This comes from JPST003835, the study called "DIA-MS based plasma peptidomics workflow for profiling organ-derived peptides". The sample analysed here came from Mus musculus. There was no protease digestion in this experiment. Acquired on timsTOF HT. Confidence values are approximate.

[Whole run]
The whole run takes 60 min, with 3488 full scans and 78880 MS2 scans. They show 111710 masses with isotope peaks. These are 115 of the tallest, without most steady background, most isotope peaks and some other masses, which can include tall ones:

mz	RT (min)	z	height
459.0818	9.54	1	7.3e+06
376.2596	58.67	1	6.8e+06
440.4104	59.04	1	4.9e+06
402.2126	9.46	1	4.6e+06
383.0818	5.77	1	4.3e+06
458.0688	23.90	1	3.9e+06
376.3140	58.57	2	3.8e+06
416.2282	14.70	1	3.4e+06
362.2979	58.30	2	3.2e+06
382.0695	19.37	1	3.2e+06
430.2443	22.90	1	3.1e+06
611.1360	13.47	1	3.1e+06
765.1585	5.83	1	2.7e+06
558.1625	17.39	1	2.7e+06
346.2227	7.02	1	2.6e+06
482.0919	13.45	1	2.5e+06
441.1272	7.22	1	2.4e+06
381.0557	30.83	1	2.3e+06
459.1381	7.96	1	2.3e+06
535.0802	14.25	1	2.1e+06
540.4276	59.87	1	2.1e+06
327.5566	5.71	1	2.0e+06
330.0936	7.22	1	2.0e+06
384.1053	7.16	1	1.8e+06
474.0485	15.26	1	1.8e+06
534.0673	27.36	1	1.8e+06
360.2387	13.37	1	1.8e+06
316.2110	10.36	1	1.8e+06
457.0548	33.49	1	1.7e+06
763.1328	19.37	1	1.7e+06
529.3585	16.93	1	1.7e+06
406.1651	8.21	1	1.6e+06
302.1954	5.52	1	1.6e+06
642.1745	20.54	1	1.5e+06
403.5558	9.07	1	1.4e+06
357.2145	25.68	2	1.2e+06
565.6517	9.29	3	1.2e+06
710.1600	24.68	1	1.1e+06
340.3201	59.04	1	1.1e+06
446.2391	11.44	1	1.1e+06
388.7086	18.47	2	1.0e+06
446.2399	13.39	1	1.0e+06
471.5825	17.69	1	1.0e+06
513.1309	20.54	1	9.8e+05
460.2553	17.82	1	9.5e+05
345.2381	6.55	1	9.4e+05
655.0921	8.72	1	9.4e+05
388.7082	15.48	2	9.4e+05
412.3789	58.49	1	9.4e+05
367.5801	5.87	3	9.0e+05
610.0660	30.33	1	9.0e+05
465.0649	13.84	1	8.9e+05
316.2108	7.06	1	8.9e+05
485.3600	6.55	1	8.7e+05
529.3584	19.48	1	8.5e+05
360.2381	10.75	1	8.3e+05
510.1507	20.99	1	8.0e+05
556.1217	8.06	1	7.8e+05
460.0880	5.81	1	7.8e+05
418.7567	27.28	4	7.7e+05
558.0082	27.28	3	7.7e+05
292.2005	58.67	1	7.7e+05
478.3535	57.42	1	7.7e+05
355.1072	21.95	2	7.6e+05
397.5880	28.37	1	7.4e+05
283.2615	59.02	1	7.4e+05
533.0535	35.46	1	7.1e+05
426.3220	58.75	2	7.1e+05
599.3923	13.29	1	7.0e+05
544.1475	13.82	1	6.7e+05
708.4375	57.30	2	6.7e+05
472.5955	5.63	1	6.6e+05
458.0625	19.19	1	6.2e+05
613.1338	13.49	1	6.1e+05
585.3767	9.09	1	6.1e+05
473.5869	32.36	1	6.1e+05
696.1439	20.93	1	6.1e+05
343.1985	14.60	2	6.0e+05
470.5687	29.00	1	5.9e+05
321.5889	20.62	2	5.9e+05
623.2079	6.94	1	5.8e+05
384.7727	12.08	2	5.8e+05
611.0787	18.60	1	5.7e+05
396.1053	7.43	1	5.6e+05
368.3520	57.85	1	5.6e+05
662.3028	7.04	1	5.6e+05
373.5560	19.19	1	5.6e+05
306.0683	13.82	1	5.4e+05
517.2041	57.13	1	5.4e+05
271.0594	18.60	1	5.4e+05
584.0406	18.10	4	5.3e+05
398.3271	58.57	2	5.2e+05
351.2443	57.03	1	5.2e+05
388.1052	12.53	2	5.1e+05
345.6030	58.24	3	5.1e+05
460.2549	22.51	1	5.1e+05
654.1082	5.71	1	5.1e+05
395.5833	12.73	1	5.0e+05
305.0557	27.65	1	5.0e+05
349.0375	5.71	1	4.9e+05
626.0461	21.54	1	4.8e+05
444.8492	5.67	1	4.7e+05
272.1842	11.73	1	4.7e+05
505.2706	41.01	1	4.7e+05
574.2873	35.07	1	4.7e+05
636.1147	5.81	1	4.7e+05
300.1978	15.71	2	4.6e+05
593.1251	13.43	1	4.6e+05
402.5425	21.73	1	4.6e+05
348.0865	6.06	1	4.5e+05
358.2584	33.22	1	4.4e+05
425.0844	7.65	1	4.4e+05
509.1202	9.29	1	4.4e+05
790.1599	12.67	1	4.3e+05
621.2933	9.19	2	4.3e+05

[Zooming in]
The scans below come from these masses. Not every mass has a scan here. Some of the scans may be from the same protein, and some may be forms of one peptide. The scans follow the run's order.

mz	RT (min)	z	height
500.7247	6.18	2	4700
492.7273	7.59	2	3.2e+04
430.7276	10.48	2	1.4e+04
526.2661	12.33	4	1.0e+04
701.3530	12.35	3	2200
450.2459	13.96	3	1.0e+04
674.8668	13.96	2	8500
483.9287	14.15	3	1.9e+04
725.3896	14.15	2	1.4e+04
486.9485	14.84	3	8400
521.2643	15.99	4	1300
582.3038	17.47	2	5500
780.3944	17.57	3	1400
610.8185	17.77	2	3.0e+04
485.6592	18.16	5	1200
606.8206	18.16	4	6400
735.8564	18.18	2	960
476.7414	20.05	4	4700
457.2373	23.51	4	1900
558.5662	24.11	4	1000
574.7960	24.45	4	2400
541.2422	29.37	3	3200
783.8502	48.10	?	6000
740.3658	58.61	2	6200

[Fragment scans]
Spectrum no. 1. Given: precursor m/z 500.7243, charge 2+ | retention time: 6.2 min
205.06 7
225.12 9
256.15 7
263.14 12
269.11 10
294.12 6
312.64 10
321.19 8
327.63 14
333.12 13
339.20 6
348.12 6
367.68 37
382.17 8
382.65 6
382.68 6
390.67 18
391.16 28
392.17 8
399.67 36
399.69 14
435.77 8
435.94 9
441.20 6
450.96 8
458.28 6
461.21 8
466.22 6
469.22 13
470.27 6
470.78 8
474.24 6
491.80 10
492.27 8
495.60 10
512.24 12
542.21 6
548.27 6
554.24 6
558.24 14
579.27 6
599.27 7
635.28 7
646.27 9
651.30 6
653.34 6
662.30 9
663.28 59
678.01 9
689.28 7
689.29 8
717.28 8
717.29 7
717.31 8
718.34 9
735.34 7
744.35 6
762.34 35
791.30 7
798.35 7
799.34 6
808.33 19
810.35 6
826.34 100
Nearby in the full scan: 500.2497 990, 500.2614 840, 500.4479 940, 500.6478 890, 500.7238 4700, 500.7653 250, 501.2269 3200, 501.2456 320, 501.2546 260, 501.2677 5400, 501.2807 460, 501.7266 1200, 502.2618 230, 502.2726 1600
Ranked matches:
- M[+15.9949]GQKDSYVG, probability 98%
Peaks accounted for: 205.06 b2; 333.12 b3; 461.21 b4; 512.24 b5-CH4SO; 558.24 b5-H2O; 599.27 b6-CH4SO; 651.30 y6-NH3; 663.28 b6; 762.34 b7-CH4SO; 808.33 b7-H2O; 826.34 b7

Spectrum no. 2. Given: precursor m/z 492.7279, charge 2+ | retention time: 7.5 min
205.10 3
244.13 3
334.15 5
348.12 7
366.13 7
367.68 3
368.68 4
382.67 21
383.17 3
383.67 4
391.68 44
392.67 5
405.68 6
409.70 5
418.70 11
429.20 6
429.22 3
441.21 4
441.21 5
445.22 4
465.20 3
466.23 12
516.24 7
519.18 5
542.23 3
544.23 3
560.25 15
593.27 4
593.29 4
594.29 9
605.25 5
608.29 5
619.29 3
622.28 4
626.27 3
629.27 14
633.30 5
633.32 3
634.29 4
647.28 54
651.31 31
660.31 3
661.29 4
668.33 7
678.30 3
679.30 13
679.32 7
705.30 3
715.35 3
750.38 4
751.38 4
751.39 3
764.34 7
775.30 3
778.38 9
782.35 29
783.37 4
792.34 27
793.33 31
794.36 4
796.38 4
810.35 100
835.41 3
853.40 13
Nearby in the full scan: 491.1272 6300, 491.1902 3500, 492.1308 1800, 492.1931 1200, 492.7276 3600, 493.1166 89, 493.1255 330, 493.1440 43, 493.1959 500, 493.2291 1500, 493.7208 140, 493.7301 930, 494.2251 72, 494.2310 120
Compared with scan 1, the neutral mass is about 15.99 Da lighter. Shifted by that mass: that scan's b4 to 445.22, b6 to 647.28, b7 to 810.35.
Ranked matches:
- MGQKDSYVG, probability 99%
Peaks accounted for: 348.12 internal-DSY-H2O; 366.13 internal-DSY; 405.68 b7++; 445.22 b4; 465.20 internal-DSYV; 542.23 b5-H2O; 560.25 b5; 619.29 a6; 629.27 b6-H2O; 647.28 b6; 668.33 y6; 778.38 y7-H2O; 782.35 a7; 792.34 b7-H2O; 793.33 b7-NH3; 796.38 y7; 810.35 b7; 853.40 y8

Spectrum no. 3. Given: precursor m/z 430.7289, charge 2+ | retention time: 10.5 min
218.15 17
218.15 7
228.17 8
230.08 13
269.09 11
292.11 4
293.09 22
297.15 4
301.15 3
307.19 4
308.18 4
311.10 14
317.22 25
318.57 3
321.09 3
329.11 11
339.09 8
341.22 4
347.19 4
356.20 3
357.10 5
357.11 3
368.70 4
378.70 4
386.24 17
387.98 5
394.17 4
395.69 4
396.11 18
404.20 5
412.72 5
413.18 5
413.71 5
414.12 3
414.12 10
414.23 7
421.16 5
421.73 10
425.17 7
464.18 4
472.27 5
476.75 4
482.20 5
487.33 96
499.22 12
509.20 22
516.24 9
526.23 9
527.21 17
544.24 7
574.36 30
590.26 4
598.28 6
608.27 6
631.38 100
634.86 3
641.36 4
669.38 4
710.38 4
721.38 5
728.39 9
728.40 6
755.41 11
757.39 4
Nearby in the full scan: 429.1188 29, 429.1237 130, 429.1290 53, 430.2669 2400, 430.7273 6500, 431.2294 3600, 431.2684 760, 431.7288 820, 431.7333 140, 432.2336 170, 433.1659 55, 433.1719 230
Ranked matches:
- DNGSGLVKA, probability 99%
Peaks accounted for: 218.15 y2; 230.08 b2; 269.09 b3-H2O; 307.19 y7-H2O++; 317.22 y3; 357.10 b4-NH3; 414.12 b5-NH3; 421.73 precursor-H2O++; 487.33 y5; 526.23 b6-H2O; 527.21 b6-NH3; 544.24 b6; 574.36 y6; 631.38 y7; 728.39 y8-NH3

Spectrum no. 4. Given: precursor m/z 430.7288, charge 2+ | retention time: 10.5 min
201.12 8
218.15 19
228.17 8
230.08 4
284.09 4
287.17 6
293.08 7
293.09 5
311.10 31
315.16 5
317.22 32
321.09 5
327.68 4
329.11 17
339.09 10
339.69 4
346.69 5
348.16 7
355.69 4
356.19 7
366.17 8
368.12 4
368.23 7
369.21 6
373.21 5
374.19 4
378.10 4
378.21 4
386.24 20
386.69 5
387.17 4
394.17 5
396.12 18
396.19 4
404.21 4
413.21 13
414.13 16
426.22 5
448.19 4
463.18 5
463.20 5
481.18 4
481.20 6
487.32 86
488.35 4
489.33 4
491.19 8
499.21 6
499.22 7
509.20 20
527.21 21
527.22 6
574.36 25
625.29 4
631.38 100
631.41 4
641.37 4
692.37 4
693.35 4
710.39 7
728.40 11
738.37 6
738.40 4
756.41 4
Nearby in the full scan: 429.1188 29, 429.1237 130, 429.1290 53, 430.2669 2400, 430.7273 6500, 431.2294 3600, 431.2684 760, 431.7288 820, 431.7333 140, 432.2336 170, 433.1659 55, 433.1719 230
Same precursor as scan 3 and at about the same time. Recurring here: scan 3's b2, y2, y3, y5, y6 and y7.
Ranked matches:
- DNGSGLVKA, probability 99%
Peaks accounted for: 201.12 y2-NH3; 218.15 y2; 230.08 b2; 317.22 y3; 373.21 y8++; 414.13 b5-NH3; 487.32 y5; 527.21 b6-NH3; 574.36 y6; 625.29 b7-H2O; 631.38 y7; 728.40 y8-NH3

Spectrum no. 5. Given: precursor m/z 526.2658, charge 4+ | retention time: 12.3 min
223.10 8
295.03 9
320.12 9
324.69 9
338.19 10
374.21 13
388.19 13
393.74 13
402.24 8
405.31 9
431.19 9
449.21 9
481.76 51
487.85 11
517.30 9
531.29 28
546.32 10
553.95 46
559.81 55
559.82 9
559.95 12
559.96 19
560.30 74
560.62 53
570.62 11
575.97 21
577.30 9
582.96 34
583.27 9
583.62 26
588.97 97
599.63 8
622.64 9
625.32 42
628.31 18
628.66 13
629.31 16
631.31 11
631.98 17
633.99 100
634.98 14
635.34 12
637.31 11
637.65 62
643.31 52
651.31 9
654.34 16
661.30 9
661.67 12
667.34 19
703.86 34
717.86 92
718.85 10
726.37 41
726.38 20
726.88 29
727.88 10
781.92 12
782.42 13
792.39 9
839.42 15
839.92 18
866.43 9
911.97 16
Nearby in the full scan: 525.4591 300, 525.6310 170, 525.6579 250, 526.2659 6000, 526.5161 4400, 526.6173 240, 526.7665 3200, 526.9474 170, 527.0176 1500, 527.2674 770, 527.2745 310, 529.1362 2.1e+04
Ranked matches:
- RPRHQGVMVGMGQKDSYVG, probability 99%
Peaks accounted for: 338.19 b5++; 481.76 b8++; 531.29 b9++; 559.81 b10++; 559.95 b15+++; 588.97 b16+++; 625.32 b11++; 643.31 b17+++; 651.31 y6-NH3; 717.86 b13++; 781.92 b14++; 782.42 b14++ iso1; 839.42 b15++; 839.92 b15++ iso1

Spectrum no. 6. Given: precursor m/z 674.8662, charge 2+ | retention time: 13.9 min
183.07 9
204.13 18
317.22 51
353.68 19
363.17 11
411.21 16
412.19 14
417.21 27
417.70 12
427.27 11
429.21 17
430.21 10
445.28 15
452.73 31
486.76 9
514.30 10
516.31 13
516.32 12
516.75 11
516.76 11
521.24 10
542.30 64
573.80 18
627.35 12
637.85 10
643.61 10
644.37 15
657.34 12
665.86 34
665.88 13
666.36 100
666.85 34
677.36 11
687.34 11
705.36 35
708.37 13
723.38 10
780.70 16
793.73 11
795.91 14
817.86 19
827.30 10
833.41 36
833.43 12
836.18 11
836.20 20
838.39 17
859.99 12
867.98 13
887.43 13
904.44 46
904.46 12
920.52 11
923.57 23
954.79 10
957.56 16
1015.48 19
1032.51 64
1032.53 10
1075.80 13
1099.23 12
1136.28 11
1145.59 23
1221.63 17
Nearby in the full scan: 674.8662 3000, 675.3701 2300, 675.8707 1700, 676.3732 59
Ranked matches:
- KGGADLYQAQLKG, probability 99%
Peaks accounted for: 204.13 y2; 317.22 y3; 363.17 internal-YQA; 412.19 b5-NH3; 417.21 b8++; 427.27 y4-H2O; 429.21 b5; 445.28 y4; 452.73 b9++; 514.30 a6; 516.32 y5; 516.76 b10++; 542.30 b6; 573.80 y11-NH3++; 627.35 y6-NH3; 644.37 y6; 665.86 precursor-H2O++; 666.36 precursor-NH3++; 677.36 a7; 687.34 b7-H2O; 705.36 b7; 833.41 b8; 887.43 b9-NH3; 904.46 b9; 920.52 y8; 1015.48 b10-NH3; 1032.51 b10; 1145.59 b11

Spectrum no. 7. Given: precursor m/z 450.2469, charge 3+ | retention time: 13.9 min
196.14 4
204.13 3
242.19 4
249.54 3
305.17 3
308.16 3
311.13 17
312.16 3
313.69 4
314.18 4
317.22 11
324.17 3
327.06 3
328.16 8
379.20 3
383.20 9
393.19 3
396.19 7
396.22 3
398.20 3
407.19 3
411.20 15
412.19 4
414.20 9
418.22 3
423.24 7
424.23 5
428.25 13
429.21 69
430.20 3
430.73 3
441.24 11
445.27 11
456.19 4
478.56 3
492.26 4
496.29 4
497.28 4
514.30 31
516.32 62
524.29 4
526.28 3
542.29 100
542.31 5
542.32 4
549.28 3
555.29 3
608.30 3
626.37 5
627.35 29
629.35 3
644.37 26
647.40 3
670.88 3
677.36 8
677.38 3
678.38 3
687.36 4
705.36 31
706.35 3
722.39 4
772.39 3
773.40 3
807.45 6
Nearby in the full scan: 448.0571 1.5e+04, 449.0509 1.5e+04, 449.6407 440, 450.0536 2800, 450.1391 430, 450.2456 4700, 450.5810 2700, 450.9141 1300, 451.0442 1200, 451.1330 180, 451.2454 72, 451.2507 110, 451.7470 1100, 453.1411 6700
Same neutral mass as scan 6, at another charge and at about the same time. Recurring here: that scan's b5, b6, b7, y3, y4, y5 and y6.
Ranked matches:
- KGGADLYQAQLKG, probability 99%
Peaks accounted for: 242.19 internal-LK; 314.18 b4; 317.22 y3; 328.16 internal-QAQ; 411.20 b5-H2O; 428.25 y4-NH3; 429.21 b5; 441.24 internal-QAQL; 445.27 y4; 514.30 a6; 516.32 y5; 524.29 b6-H2O; 542.29 b6; 627.35 y6-NH3; 644.37 y6; 705.36 b7; 807.45 y7

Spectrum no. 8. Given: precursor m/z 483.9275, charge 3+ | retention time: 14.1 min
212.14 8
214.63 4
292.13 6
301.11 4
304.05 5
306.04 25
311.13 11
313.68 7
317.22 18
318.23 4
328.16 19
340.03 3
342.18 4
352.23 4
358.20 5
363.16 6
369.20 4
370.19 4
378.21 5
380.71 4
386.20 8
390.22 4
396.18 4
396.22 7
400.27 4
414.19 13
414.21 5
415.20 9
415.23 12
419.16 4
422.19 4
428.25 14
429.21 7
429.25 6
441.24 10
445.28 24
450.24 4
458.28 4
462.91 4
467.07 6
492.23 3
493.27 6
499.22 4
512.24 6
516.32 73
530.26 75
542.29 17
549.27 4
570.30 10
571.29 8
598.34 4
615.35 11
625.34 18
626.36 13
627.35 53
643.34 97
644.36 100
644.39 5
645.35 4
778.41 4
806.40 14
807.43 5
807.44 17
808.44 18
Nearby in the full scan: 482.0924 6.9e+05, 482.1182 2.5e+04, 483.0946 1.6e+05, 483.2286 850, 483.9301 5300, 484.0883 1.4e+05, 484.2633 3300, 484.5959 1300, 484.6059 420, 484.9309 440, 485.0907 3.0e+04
Against scan 7, the neutral mass is about 101.04 Da heavier. Shared peaks include that scan's y3, y4, y5, y6 and y7. Shifted by that mass: scan 7's b4 to 415.23 (b5 here), b5 to 530.26 (b6 here), b6 to 643.34 (b7 here), b7 to 806.40 (b8 here).
Ranked matches:
- TKGGADLYQAQLKG, probability 99%
Peaks accounted for: 212.14 b2-H2O; 214.63 y4-NH3++; 301.11 internal-GGAD; 317.22 y3; 415.23 b5; 428.25 y4-NH3; 441.24 internal-QAQL; 445.28 y4; 512.24 b6-H2O; 516.32 y5; 530.26 b6; 615.35 a7; 625.34 b7-H2O; 627.35 y6-NH3; 643.34 b7; 644.36 y6; 778.41 a8; 806.40 b8; 807.44 y7; 808.44 y7 iso1

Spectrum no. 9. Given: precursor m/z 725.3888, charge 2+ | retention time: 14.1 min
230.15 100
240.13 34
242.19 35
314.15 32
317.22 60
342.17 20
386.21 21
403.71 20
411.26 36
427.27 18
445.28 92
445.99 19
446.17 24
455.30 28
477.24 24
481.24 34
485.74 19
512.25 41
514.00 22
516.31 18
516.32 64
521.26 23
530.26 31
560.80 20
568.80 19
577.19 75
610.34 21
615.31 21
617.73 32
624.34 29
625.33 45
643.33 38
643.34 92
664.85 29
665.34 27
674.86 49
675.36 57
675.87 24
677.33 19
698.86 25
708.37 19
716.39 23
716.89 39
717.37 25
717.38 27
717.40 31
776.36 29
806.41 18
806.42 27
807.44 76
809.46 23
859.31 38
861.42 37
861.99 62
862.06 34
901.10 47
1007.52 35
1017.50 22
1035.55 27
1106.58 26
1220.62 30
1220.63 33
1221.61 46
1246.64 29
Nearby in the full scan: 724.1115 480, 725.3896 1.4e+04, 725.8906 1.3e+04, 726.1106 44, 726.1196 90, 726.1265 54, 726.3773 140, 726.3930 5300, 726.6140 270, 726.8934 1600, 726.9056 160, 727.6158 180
The same neutral mass as scan 8, at another charge and at about the same time. Recurring here: scan 8's b6, b7, b8, y3, y4, y5 and y7.
Ranked matches:
- TKGGADLYQAQLKG, probability 99%
Peaks accounted for: 230.15 b2; 317.22 y3; 403.71 b8++; 445.28 y4; 512.25 b6-H2O; 516.31 y5; 530.26 b6; 615.31 b12-NH3++; 625.33 b7-H2O; 643.34 b7; 674.86 y13++; 675.36 y13++ iso1; 716.39 precursor-H2O++; 716.89 precursor-H2O++ iso1; 806.41 b8; 807.44 y7; 1035.55 y9; 1106.58 y10; 1220.63 y12; 1246.64 b12

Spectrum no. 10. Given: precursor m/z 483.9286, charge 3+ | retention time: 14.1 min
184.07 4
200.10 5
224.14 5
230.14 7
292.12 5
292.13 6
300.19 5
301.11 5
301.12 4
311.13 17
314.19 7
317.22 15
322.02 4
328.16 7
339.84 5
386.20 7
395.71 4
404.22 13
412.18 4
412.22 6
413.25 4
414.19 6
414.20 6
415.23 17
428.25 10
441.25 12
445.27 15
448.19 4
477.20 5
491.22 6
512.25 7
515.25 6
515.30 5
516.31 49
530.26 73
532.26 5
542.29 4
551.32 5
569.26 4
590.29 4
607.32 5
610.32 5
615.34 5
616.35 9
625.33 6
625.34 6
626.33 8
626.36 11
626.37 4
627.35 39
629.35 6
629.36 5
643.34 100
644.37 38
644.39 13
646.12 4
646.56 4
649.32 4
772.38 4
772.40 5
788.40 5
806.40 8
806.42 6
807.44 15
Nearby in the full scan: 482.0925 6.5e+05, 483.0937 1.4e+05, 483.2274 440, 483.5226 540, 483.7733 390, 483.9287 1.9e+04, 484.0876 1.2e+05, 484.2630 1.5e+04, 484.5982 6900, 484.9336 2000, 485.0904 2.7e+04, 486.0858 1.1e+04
Same neutral mass as scan 9, at another charge and at about the same time. Shared peaks include that scan's b6, b7, b8, y3, y4, y5 and y7.
Ranked matches:
- TKGGADLYQAQLKG, probability 99%
Peaks accounted for: 200.10 internal-QA; 292.13 internal-YQ; 300.19 y3-NH3; 317.22 y3; 328.16 internal-QAQ; 395.71 y7-NH3++; 404.22 y7++; 415.23 b5; 428.25 y4-NH3; 445.27 y4; 491.22 internal-YQAQ; 512.25 b6-H2O; 516.31 y5; 530.26 b6; 625.33 b7-H2O; 627.35 y6-NH3; 643.34 b7; 644.37 y6; 788.40 b8-H2O; 806.40 b8; 807.44 y7

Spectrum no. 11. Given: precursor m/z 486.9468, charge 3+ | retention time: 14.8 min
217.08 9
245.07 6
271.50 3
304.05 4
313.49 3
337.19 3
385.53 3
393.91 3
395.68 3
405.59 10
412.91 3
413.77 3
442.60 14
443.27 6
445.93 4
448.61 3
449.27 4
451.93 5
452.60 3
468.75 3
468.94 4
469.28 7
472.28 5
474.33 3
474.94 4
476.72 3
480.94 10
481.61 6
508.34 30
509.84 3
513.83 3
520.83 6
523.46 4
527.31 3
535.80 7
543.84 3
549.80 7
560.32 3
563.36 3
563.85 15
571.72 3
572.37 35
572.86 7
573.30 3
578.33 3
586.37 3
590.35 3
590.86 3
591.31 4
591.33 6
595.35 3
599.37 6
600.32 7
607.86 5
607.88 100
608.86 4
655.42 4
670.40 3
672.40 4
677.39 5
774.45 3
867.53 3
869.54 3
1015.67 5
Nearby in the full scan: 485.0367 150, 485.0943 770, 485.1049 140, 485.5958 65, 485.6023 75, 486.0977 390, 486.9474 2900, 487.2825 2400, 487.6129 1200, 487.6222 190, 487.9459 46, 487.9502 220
Ranked matches:
- DEAQSKRGILTLK, probability 99%
Peaks accounted for: 217.08 a2; 245.07 b2; 405.59 y11+++; 448.61 y12+++; 474.33 y4; 480.94 precursor-H2O+++; 508.34 y9++; 549.80 b10++; 563.36 y10-H2O++; 563.85 y10-NH3++; 572.37 y10++; 591.31 b11-H2O++; 599.37 y11-NH3++; 600.32 b11++; 607.88 y11++; 672.40 y12++; 1015.67 y9

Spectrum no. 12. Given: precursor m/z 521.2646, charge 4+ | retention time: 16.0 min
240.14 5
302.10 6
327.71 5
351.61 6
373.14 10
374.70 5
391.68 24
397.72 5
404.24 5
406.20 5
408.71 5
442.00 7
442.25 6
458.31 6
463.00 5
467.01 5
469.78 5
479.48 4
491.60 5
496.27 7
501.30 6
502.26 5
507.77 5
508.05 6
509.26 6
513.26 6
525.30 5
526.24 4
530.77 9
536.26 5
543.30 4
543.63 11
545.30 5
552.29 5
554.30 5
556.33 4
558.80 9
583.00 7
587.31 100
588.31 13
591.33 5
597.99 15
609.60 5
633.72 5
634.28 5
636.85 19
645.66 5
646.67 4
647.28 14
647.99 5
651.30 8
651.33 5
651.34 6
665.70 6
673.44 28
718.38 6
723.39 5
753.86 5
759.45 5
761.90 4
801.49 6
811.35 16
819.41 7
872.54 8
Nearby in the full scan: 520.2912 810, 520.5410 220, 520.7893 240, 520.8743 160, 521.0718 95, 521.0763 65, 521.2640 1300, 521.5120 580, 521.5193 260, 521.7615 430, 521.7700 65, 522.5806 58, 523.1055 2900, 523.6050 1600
Ranked matches:
- MGQKDSYVGDEAQSKRGIL, probability 99%
Peaks accounted for: 373.14 internal-GDEA; 458.31 y4; 501.30 y9++; 558.80 y10++; 587.31 y11++; 636.85 y12++; 647.28 b6; 673.44 y6; 718.38 y13++; 761.90 y14++; 801.49 y7; 819.41 y15++; 872.54 y8

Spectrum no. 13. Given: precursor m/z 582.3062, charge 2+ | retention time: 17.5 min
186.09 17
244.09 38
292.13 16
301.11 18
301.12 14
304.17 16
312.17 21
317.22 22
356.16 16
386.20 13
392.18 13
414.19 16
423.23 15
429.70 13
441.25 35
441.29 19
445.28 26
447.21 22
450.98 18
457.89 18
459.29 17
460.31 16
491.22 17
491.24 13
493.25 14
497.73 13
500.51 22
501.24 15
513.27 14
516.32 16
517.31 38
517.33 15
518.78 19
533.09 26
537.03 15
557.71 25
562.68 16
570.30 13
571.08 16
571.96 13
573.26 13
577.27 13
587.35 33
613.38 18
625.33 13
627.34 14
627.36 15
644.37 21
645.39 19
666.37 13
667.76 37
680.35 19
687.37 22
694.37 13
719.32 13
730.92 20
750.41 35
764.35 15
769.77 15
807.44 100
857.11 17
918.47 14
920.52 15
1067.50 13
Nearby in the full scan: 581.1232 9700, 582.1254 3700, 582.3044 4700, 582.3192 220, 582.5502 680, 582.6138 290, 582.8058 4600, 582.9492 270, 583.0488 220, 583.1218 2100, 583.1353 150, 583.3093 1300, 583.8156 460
Compared with scan 6, this peptide measures about 185.12 Da lighter. Shared peaks include scan 6's y3, y4, y6 and y8. Moved by the same mass: that scan's b5 to 244.09 (b3 here).
Ranked matches:
- GADLYQAQLKG, probability 90%
Peaks accounted for: 244.09 b3; 317.22 y3; 392.18 internal-DLY; 441.25 internal-QAQL; 445.28 y4; 491.22 internal-YQAQ; 627.34 y6-NH3; 644.37 y6; 807.44 y7; 920.52 y8

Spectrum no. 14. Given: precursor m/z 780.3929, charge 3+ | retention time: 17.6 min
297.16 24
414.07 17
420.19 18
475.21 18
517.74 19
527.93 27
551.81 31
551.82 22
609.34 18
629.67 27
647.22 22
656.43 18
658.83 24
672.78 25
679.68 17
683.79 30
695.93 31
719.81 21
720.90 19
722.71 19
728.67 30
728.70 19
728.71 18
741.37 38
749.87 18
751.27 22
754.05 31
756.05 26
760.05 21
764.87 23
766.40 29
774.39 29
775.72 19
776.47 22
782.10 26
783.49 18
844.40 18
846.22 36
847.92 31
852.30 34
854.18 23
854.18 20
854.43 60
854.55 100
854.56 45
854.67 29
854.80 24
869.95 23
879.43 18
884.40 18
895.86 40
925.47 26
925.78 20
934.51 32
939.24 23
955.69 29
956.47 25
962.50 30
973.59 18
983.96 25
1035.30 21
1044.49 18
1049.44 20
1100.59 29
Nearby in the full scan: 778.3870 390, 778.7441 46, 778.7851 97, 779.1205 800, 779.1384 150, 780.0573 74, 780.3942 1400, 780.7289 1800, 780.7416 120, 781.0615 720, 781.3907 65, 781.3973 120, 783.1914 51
Ranked matches:
- VGMGQKDSYVGDEAQSKRGILT, probability 60%
Peaks accounted for: 475.21 b9-NH3++; 551.81 y10++; 609.34 y11++; 683.79 b13++; 774.39 precursor-H2O+++; 869.95 y16++; 925.47 y17-NH3++; 973.59 y9

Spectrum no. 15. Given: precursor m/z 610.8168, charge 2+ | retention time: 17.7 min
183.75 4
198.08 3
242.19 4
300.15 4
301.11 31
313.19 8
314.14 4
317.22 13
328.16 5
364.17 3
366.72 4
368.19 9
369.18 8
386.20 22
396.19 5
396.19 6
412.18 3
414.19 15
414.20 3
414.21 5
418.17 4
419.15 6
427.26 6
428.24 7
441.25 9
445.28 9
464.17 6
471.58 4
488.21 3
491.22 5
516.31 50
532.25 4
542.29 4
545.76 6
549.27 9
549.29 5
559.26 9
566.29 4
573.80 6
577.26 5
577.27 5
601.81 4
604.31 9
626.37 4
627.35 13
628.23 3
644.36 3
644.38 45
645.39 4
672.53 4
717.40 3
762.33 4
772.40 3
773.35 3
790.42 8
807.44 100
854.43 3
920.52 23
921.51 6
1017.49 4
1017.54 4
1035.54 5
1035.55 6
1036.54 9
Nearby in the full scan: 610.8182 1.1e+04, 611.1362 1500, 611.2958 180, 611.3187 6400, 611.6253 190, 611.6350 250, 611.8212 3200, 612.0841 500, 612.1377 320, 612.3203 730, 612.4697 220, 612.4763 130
Against scan 13, the neutral mass is about 57.02 Da heavier. Shared peaks include scan 13's y3, y4, y6, y7 and y8. Shifted by that mass: scan 13's b3 to 301.11 (b4 here).
Ranked matches:
- GGADLYQAQLKG, probability 99%
Peaks accounted for: 242.19 internal-LK; 300.15 internal-ADL; 301.11 b4; 313.19 internal-AQL; 317.22 y3; 386.20 a5; 396.19 b5-H2O; 414.19 b5; 427.26 y4-H2O; 428.24 y4-NH3; 441.25 internal-QAQL; 445.28 y4; 491.22 internal-YQAQ; 516.31 y5; 549.27 a6; 559.26 b6-H2O; 573.80 y11-NH3++; 577.27 b6; 601.81 precursor-H2O++; 627.35 y6-NH3; 644.38 y6; 790.42 y7-NH3; 807.44 y7; 920.52 y8; 1017.49 b10; 1017.54 y9-H2O; 1035.54 y9

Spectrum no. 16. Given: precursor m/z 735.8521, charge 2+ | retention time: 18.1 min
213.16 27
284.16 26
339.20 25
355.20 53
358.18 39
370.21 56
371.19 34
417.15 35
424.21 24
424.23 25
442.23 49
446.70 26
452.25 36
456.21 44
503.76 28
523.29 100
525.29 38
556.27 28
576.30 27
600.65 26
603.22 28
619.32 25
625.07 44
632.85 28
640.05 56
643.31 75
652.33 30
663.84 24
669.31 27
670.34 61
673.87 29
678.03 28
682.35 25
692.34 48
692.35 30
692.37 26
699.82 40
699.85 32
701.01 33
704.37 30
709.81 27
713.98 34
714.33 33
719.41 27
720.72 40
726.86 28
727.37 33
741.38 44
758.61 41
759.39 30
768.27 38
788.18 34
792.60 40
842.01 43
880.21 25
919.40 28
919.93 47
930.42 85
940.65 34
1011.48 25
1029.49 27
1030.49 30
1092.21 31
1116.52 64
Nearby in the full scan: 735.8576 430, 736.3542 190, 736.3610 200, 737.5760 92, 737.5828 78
Ranked matches:
- SPVASVESASGETLH, probability 90%
Peaks accounted for: 284.16 b3; 355.20 b4; 370.21 y3; 424.21 b5-H2O; 442.23 b5; 523.29 b6-H2O; 556.27 y5; 643.31 y6; 652.33 b7-H2O; 670.34 b7; 692.34 y14++; 714.33 y7; 726.86 precursor-H2O++; 727.37 precursor-H2O++ iso1; 930.42 y9; 1011.48 y10-H2O; 1029.49 y10; 1116.52 y11

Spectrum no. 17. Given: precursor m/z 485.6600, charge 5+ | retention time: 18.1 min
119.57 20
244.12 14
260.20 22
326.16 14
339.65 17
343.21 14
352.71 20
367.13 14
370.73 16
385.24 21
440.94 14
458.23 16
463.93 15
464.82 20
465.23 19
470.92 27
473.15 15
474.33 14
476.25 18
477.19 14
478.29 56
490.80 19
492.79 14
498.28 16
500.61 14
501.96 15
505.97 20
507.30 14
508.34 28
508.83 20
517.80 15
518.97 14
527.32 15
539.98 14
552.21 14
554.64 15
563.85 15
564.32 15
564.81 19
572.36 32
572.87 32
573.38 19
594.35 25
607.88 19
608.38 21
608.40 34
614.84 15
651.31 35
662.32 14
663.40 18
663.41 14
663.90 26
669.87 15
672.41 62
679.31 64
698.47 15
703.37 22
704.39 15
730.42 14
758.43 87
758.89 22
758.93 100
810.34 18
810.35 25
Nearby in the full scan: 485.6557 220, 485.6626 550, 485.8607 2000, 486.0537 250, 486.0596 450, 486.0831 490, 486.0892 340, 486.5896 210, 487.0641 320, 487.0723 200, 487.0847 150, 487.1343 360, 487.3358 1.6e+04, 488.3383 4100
Compared with scan 11, this peptide measures about 965.45 Da heavier. The peaks in common include that scan's y4, y9++, y10++, y11++ and y12++.
Ranked matches:
- MGQKDSYVGDEAQSKRGILTLK, probability 90%
Peaks accounted for: 260.20 y2; 464.82 y8++; 474.33 y4; 508.34 y9++; 563.85 y10-NH3++; 572.36 y10++; 572.87 y10++ iso1; 607.88 y11++; 608.38 y11++ iso1; 663.40 y12-H2O++; 663.90 y12-NH3++; 672.41 y12++; 758.43 y14++; 758.93 y14++ iso1; 810.35 b7

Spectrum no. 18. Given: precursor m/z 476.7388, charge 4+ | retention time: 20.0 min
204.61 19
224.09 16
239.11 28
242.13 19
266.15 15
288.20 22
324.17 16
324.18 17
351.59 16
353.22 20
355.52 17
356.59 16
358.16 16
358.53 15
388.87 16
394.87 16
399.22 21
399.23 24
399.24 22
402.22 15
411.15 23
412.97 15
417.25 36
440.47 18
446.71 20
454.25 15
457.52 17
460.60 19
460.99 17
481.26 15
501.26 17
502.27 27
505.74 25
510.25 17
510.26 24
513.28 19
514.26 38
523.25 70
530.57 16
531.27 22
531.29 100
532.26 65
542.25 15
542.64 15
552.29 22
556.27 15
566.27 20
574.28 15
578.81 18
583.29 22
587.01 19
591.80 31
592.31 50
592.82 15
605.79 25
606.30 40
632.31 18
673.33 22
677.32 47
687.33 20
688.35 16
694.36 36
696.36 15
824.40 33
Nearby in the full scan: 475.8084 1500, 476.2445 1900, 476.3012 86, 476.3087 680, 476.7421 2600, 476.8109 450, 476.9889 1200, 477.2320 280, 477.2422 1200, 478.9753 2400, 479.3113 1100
Ranked matches:
- MEKIWHHTFYNELR, probability 99%
Peaks accounted for: 239.11 internal-HT; 266.15 y4++; 288.20 y2; 399.23 y3-H2O; 417.25 y3; 502.27 b4; 513.28 y4-H2O; 514.26 y4-NH3; 523.25 b8-H2O++; 531.27 y8-H2O++; 531.29 y4; 532.26 b8++; 605.79 b9++; 677.32 y5-NH3; 687.33 b10++; 688.35 b5; 694.36 y5; 824.40 y6-NH3

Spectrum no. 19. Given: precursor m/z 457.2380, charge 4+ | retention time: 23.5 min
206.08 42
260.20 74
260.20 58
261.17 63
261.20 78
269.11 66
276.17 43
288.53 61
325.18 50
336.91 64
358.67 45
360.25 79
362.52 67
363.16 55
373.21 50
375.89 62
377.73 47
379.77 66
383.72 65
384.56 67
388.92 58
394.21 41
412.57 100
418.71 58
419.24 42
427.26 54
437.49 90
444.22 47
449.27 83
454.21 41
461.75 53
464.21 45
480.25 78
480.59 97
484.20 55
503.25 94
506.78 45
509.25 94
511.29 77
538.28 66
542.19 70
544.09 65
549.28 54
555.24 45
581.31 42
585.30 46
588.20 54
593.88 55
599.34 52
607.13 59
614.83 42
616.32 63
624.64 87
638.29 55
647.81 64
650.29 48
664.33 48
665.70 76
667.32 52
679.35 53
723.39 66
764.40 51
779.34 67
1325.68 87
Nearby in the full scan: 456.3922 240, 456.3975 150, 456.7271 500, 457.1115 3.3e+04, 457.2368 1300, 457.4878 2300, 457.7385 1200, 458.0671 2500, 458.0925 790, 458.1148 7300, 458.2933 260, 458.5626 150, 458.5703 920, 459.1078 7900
Ranked matches:
- WSPQVSEDGKAHPFKI, probability 80%
Peaks accounted for: 260.20 y2; 449.27 y8++; 506.78 y9++; 614.83 y11++; 667.32 b6-H2O

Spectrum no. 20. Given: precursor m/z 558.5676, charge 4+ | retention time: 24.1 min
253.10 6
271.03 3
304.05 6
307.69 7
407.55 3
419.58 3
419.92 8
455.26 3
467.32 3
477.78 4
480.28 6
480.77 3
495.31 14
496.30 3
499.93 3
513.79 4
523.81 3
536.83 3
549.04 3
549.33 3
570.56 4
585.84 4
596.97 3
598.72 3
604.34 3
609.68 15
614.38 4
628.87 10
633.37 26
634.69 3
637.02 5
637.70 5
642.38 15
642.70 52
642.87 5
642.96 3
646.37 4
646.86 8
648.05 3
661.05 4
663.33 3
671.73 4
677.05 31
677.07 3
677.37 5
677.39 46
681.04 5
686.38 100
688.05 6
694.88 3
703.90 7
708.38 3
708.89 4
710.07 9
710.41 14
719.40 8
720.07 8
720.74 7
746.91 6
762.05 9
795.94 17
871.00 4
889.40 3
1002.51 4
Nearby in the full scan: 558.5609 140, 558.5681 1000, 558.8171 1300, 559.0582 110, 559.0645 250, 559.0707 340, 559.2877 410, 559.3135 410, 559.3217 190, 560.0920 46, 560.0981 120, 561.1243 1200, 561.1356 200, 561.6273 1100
Ranked matches:
- APRAVFPSIVGRPRHQGVMVG, probability 90%
Peaks accounted for: 495.31 b5; 609.68 b17+++; 642.38 b6; 642.70 b18+++; 646.86 y12++; 686.38 b19+++; 694.88 y13-NH3++; 719.40 b20+++; 720.74 y20+++; 746.91 y14++

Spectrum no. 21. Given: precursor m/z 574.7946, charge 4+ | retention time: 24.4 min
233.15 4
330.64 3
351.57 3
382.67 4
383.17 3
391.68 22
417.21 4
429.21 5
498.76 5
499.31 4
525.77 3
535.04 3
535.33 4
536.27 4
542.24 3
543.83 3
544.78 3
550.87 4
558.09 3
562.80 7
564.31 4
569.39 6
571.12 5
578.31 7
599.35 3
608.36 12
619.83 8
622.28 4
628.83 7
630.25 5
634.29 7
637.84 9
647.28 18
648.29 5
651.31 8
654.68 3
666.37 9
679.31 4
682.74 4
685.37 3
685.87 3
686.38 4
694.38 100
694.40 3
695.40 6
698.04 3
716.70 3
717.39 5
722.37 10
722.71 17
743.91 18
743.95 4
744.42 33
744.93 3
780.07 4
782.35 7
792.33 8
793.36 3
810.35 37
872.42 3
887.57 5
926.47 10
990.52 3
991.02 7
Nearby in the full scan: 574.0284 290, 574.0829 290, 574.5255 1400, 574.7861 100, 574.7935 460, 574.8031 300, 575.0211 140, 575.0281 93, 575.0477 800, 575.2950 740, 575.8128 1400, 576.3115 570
Compared with scan 17, the neutral mass is about 128.11 Da lighter. The peaks in common include that scan's b7. Moved by the same mass, divided by the ion's charge: scan 17's y11++ to 543.83 (y10++ here), y12++ to 608.36 (y11++ here), y14++ to 694.38 (y13++ here).
Ranked matches:
- MGQKDSYVGDEAQSKRGILTL, probability 99%
Peaks accounted for: 233.15 y2; 429.21 internal-GQKD; 499.31 y9-H2O++; 542.24 b15+++; 543.83 y10++; 599.35 y11-H2O++; 608.36 y11++; 630.25 b6-NH3; 647.28 b6; 685.37 y13-H2O++; 685.87 y13-NH3++; 694.38 y13++; 722.37 y20+++; 722.71 y20+++ iso1; 743.91 y14++; 782.35 a7; 792.33 b7-H2O; 810.35 b7; 887.57 y8; 926.47 y17++; 990.52 y18++; 991.02 y18++ iso1

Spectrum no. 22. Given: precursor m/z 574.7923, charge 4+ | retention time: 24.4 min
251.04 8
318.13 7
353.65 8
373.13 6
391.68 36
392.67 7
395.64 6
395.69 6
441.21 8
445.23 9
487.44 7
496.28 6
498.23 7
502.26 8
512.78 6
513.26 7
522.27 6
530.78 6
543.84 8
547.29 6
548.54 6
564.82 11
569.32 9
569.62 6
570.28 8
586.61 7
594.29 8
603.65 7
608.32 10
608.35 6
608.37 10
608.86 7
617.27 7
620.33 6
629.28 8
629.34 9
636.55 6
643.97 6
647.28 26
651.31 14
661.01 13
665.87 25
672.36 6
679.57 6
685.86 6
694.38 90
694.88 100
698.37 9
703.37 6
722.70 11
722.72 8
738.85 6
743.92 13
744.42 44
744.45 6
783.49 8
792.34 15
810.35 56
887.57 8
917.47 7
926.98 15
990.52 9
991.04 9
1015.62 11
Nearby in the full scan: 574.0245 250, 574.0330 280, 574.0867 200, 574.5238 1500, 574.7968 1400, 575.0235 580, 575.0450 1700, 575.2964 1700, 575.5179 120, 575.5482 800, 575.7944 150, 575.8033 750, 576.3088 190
Same precursor as scan 21 and at about the same time. The peaks in common include that scan's b6, b7, y8, y10++, y11++, y13++, y14++ and y18++.
Ranked matches:
- MGQKDSYVGDEAQSKRGILTL, probability 99%
Peaks accounted for: 445.23 b4; 496.28 y14+++; 543.84 y10++; 570.28 precursor-H2O++++; 594.29 b16+++; 608.35 y11++; 629.28 b6-H2O; 647.28 b6; 665.87 y12++; 685.86 y13-NH3++; 694.38 y13++; 694.88 y13++ iso1; 703.37 y19+++; 743.92 y14++; 783.49 y7-NH3; 792.34 b7-H2O; 810.35 b7; 887.57 y8; 917.47 y17-H2O++; 990.52 y18++; 1015.62 y9

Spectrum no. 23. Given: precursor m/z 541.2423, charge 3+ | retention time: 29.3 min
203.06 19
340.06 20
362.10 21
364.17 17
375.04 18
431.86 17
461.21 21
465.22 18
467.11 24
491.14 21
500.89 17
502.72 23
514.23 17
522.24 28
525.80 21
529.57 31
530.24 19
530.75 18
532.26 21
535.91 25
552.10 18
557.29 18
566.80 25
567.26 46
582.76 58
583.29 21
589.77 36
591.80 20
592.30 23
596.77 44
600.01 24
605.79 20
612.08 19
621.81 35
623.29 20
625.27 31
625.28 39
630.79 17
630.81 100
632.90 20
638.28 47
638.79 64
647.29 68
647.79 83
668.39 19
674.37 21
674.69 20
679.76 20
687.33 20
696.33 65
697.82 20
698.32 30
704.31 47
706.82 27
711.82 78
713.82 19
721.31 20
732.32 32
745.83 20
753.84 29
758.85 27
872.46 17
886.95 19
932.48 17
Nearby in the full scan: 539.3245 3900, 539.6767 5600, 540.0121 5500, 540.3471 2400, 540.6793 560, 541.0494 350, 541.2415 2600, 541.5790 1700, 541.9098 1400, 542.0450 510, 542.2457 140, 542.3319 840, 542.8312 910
Ranked matches:
- DDMEKIWHHTFY, probability 99%
Peaks accounted for: 362.10 b3; 491.14 b4; 557.29 y8-H2O++; 567.26 y4; 596.77 b9++; 621.81 y9-H2O++; 630.81 y9++; 638.28 b10-H2O++; 647.29 b10++; 647.79 b10++ iso1; 687.33 y10-H2O++; 696.33 y10++; 704.31 y5; 711.82 b11-H2O++; 732.32 b6; 753.84 y11++

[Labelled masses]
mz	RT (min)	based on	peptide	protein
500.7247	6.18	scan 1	M[+15.9949]GQKDSYVG	Acta1 (or a close relative)
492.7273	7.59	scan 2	MGQKDSYVG	Acta1 (or a close relative)
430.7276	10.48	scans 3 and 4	DNGSGLVKA	Acta1 (or a close relative)
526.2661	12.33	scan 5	RPRHQGVMVGMGQKDSYVG	Acta1 (or a close relative)
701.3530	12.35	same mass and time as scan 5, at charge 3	RPRHQGVMVGMGQKDSYVG	Acta1 (or a close relative)
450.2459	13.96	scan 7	KGGADLYQAQLKG	Semenoclotin (Q62216)
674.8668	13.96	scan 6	KGGADLYQAQLKG	Semenoclotin (Q62216)
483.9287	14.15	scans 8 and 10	TKGGADLYQAQLKG	Semenoclotin (Q62216)
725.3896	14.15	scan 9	TKGGADLYQAQLKG	Semenoclotin (Q62216)
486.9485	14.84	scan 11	DEAQSKRGILTLK	Acta1 (or a close relative)
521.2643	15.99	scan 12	MGQKDSYVGDEAQSKRGIL	Acta1 (or a close relative)
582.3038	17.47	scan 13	GADLYQAQLKG	-
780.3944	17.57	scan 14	VGMGQKDSYVGDEAQSKRGILT (uncertain)	Acta1 (or a close relative), if the peptide is right
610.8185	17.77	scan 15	GGADLYQAQLKG	Semenoclotin (Q62216)
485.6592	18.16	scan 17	MGQKDSYVGDEAQSKRGILTLK	Acta1 (or a close relative)
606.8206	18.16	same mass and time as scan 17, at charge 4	MGQKDSYVGDEAQSKRGILTLK	Acta1 (or a close relative)
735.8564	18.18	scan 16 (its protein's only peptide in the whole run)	SPVASVESASGETLH	Ahsg (rests on one peptide)
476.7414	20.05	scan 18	MEKIWHHTFYNELR	Acta1 (or a close relative)
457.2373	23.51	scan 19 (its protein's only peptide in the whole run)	WSPQVSEDGKAHPFKI (uncertain)	Pdlim3, if the peptide is right (rests on one peptide)
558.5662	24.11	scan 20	APRAVFPSIVGRPRHQGVMVG	Acta1 (or a close relative)
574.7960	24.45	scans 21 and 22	MGQKDSYVGDEAQSKRGILTL	Acta1 (or a close relative)
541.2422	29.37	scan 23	DDMEKIWHHTFY	Acta1 (or a close relative)
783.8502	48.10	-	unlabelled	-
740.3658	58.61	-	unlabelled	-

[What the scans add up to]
- Scans 1, 2, 3, 4, 5, 11, 12, 17, 18, 20, 21, 22 and 23: 10 peptides of Actin, alpha skeletal muscle (Acta1, P68134). These scans cover residues 13-21, 28-70 and 82-97 of its 377 residues. Each could also come from a close relative. Scan 14 may belong here too.
- Scans 6, 7, 8, 9, 10 and 15: 3 peptides of Semenoclotin (Q62216). These scans cover residues 362-375 of its 375 residues.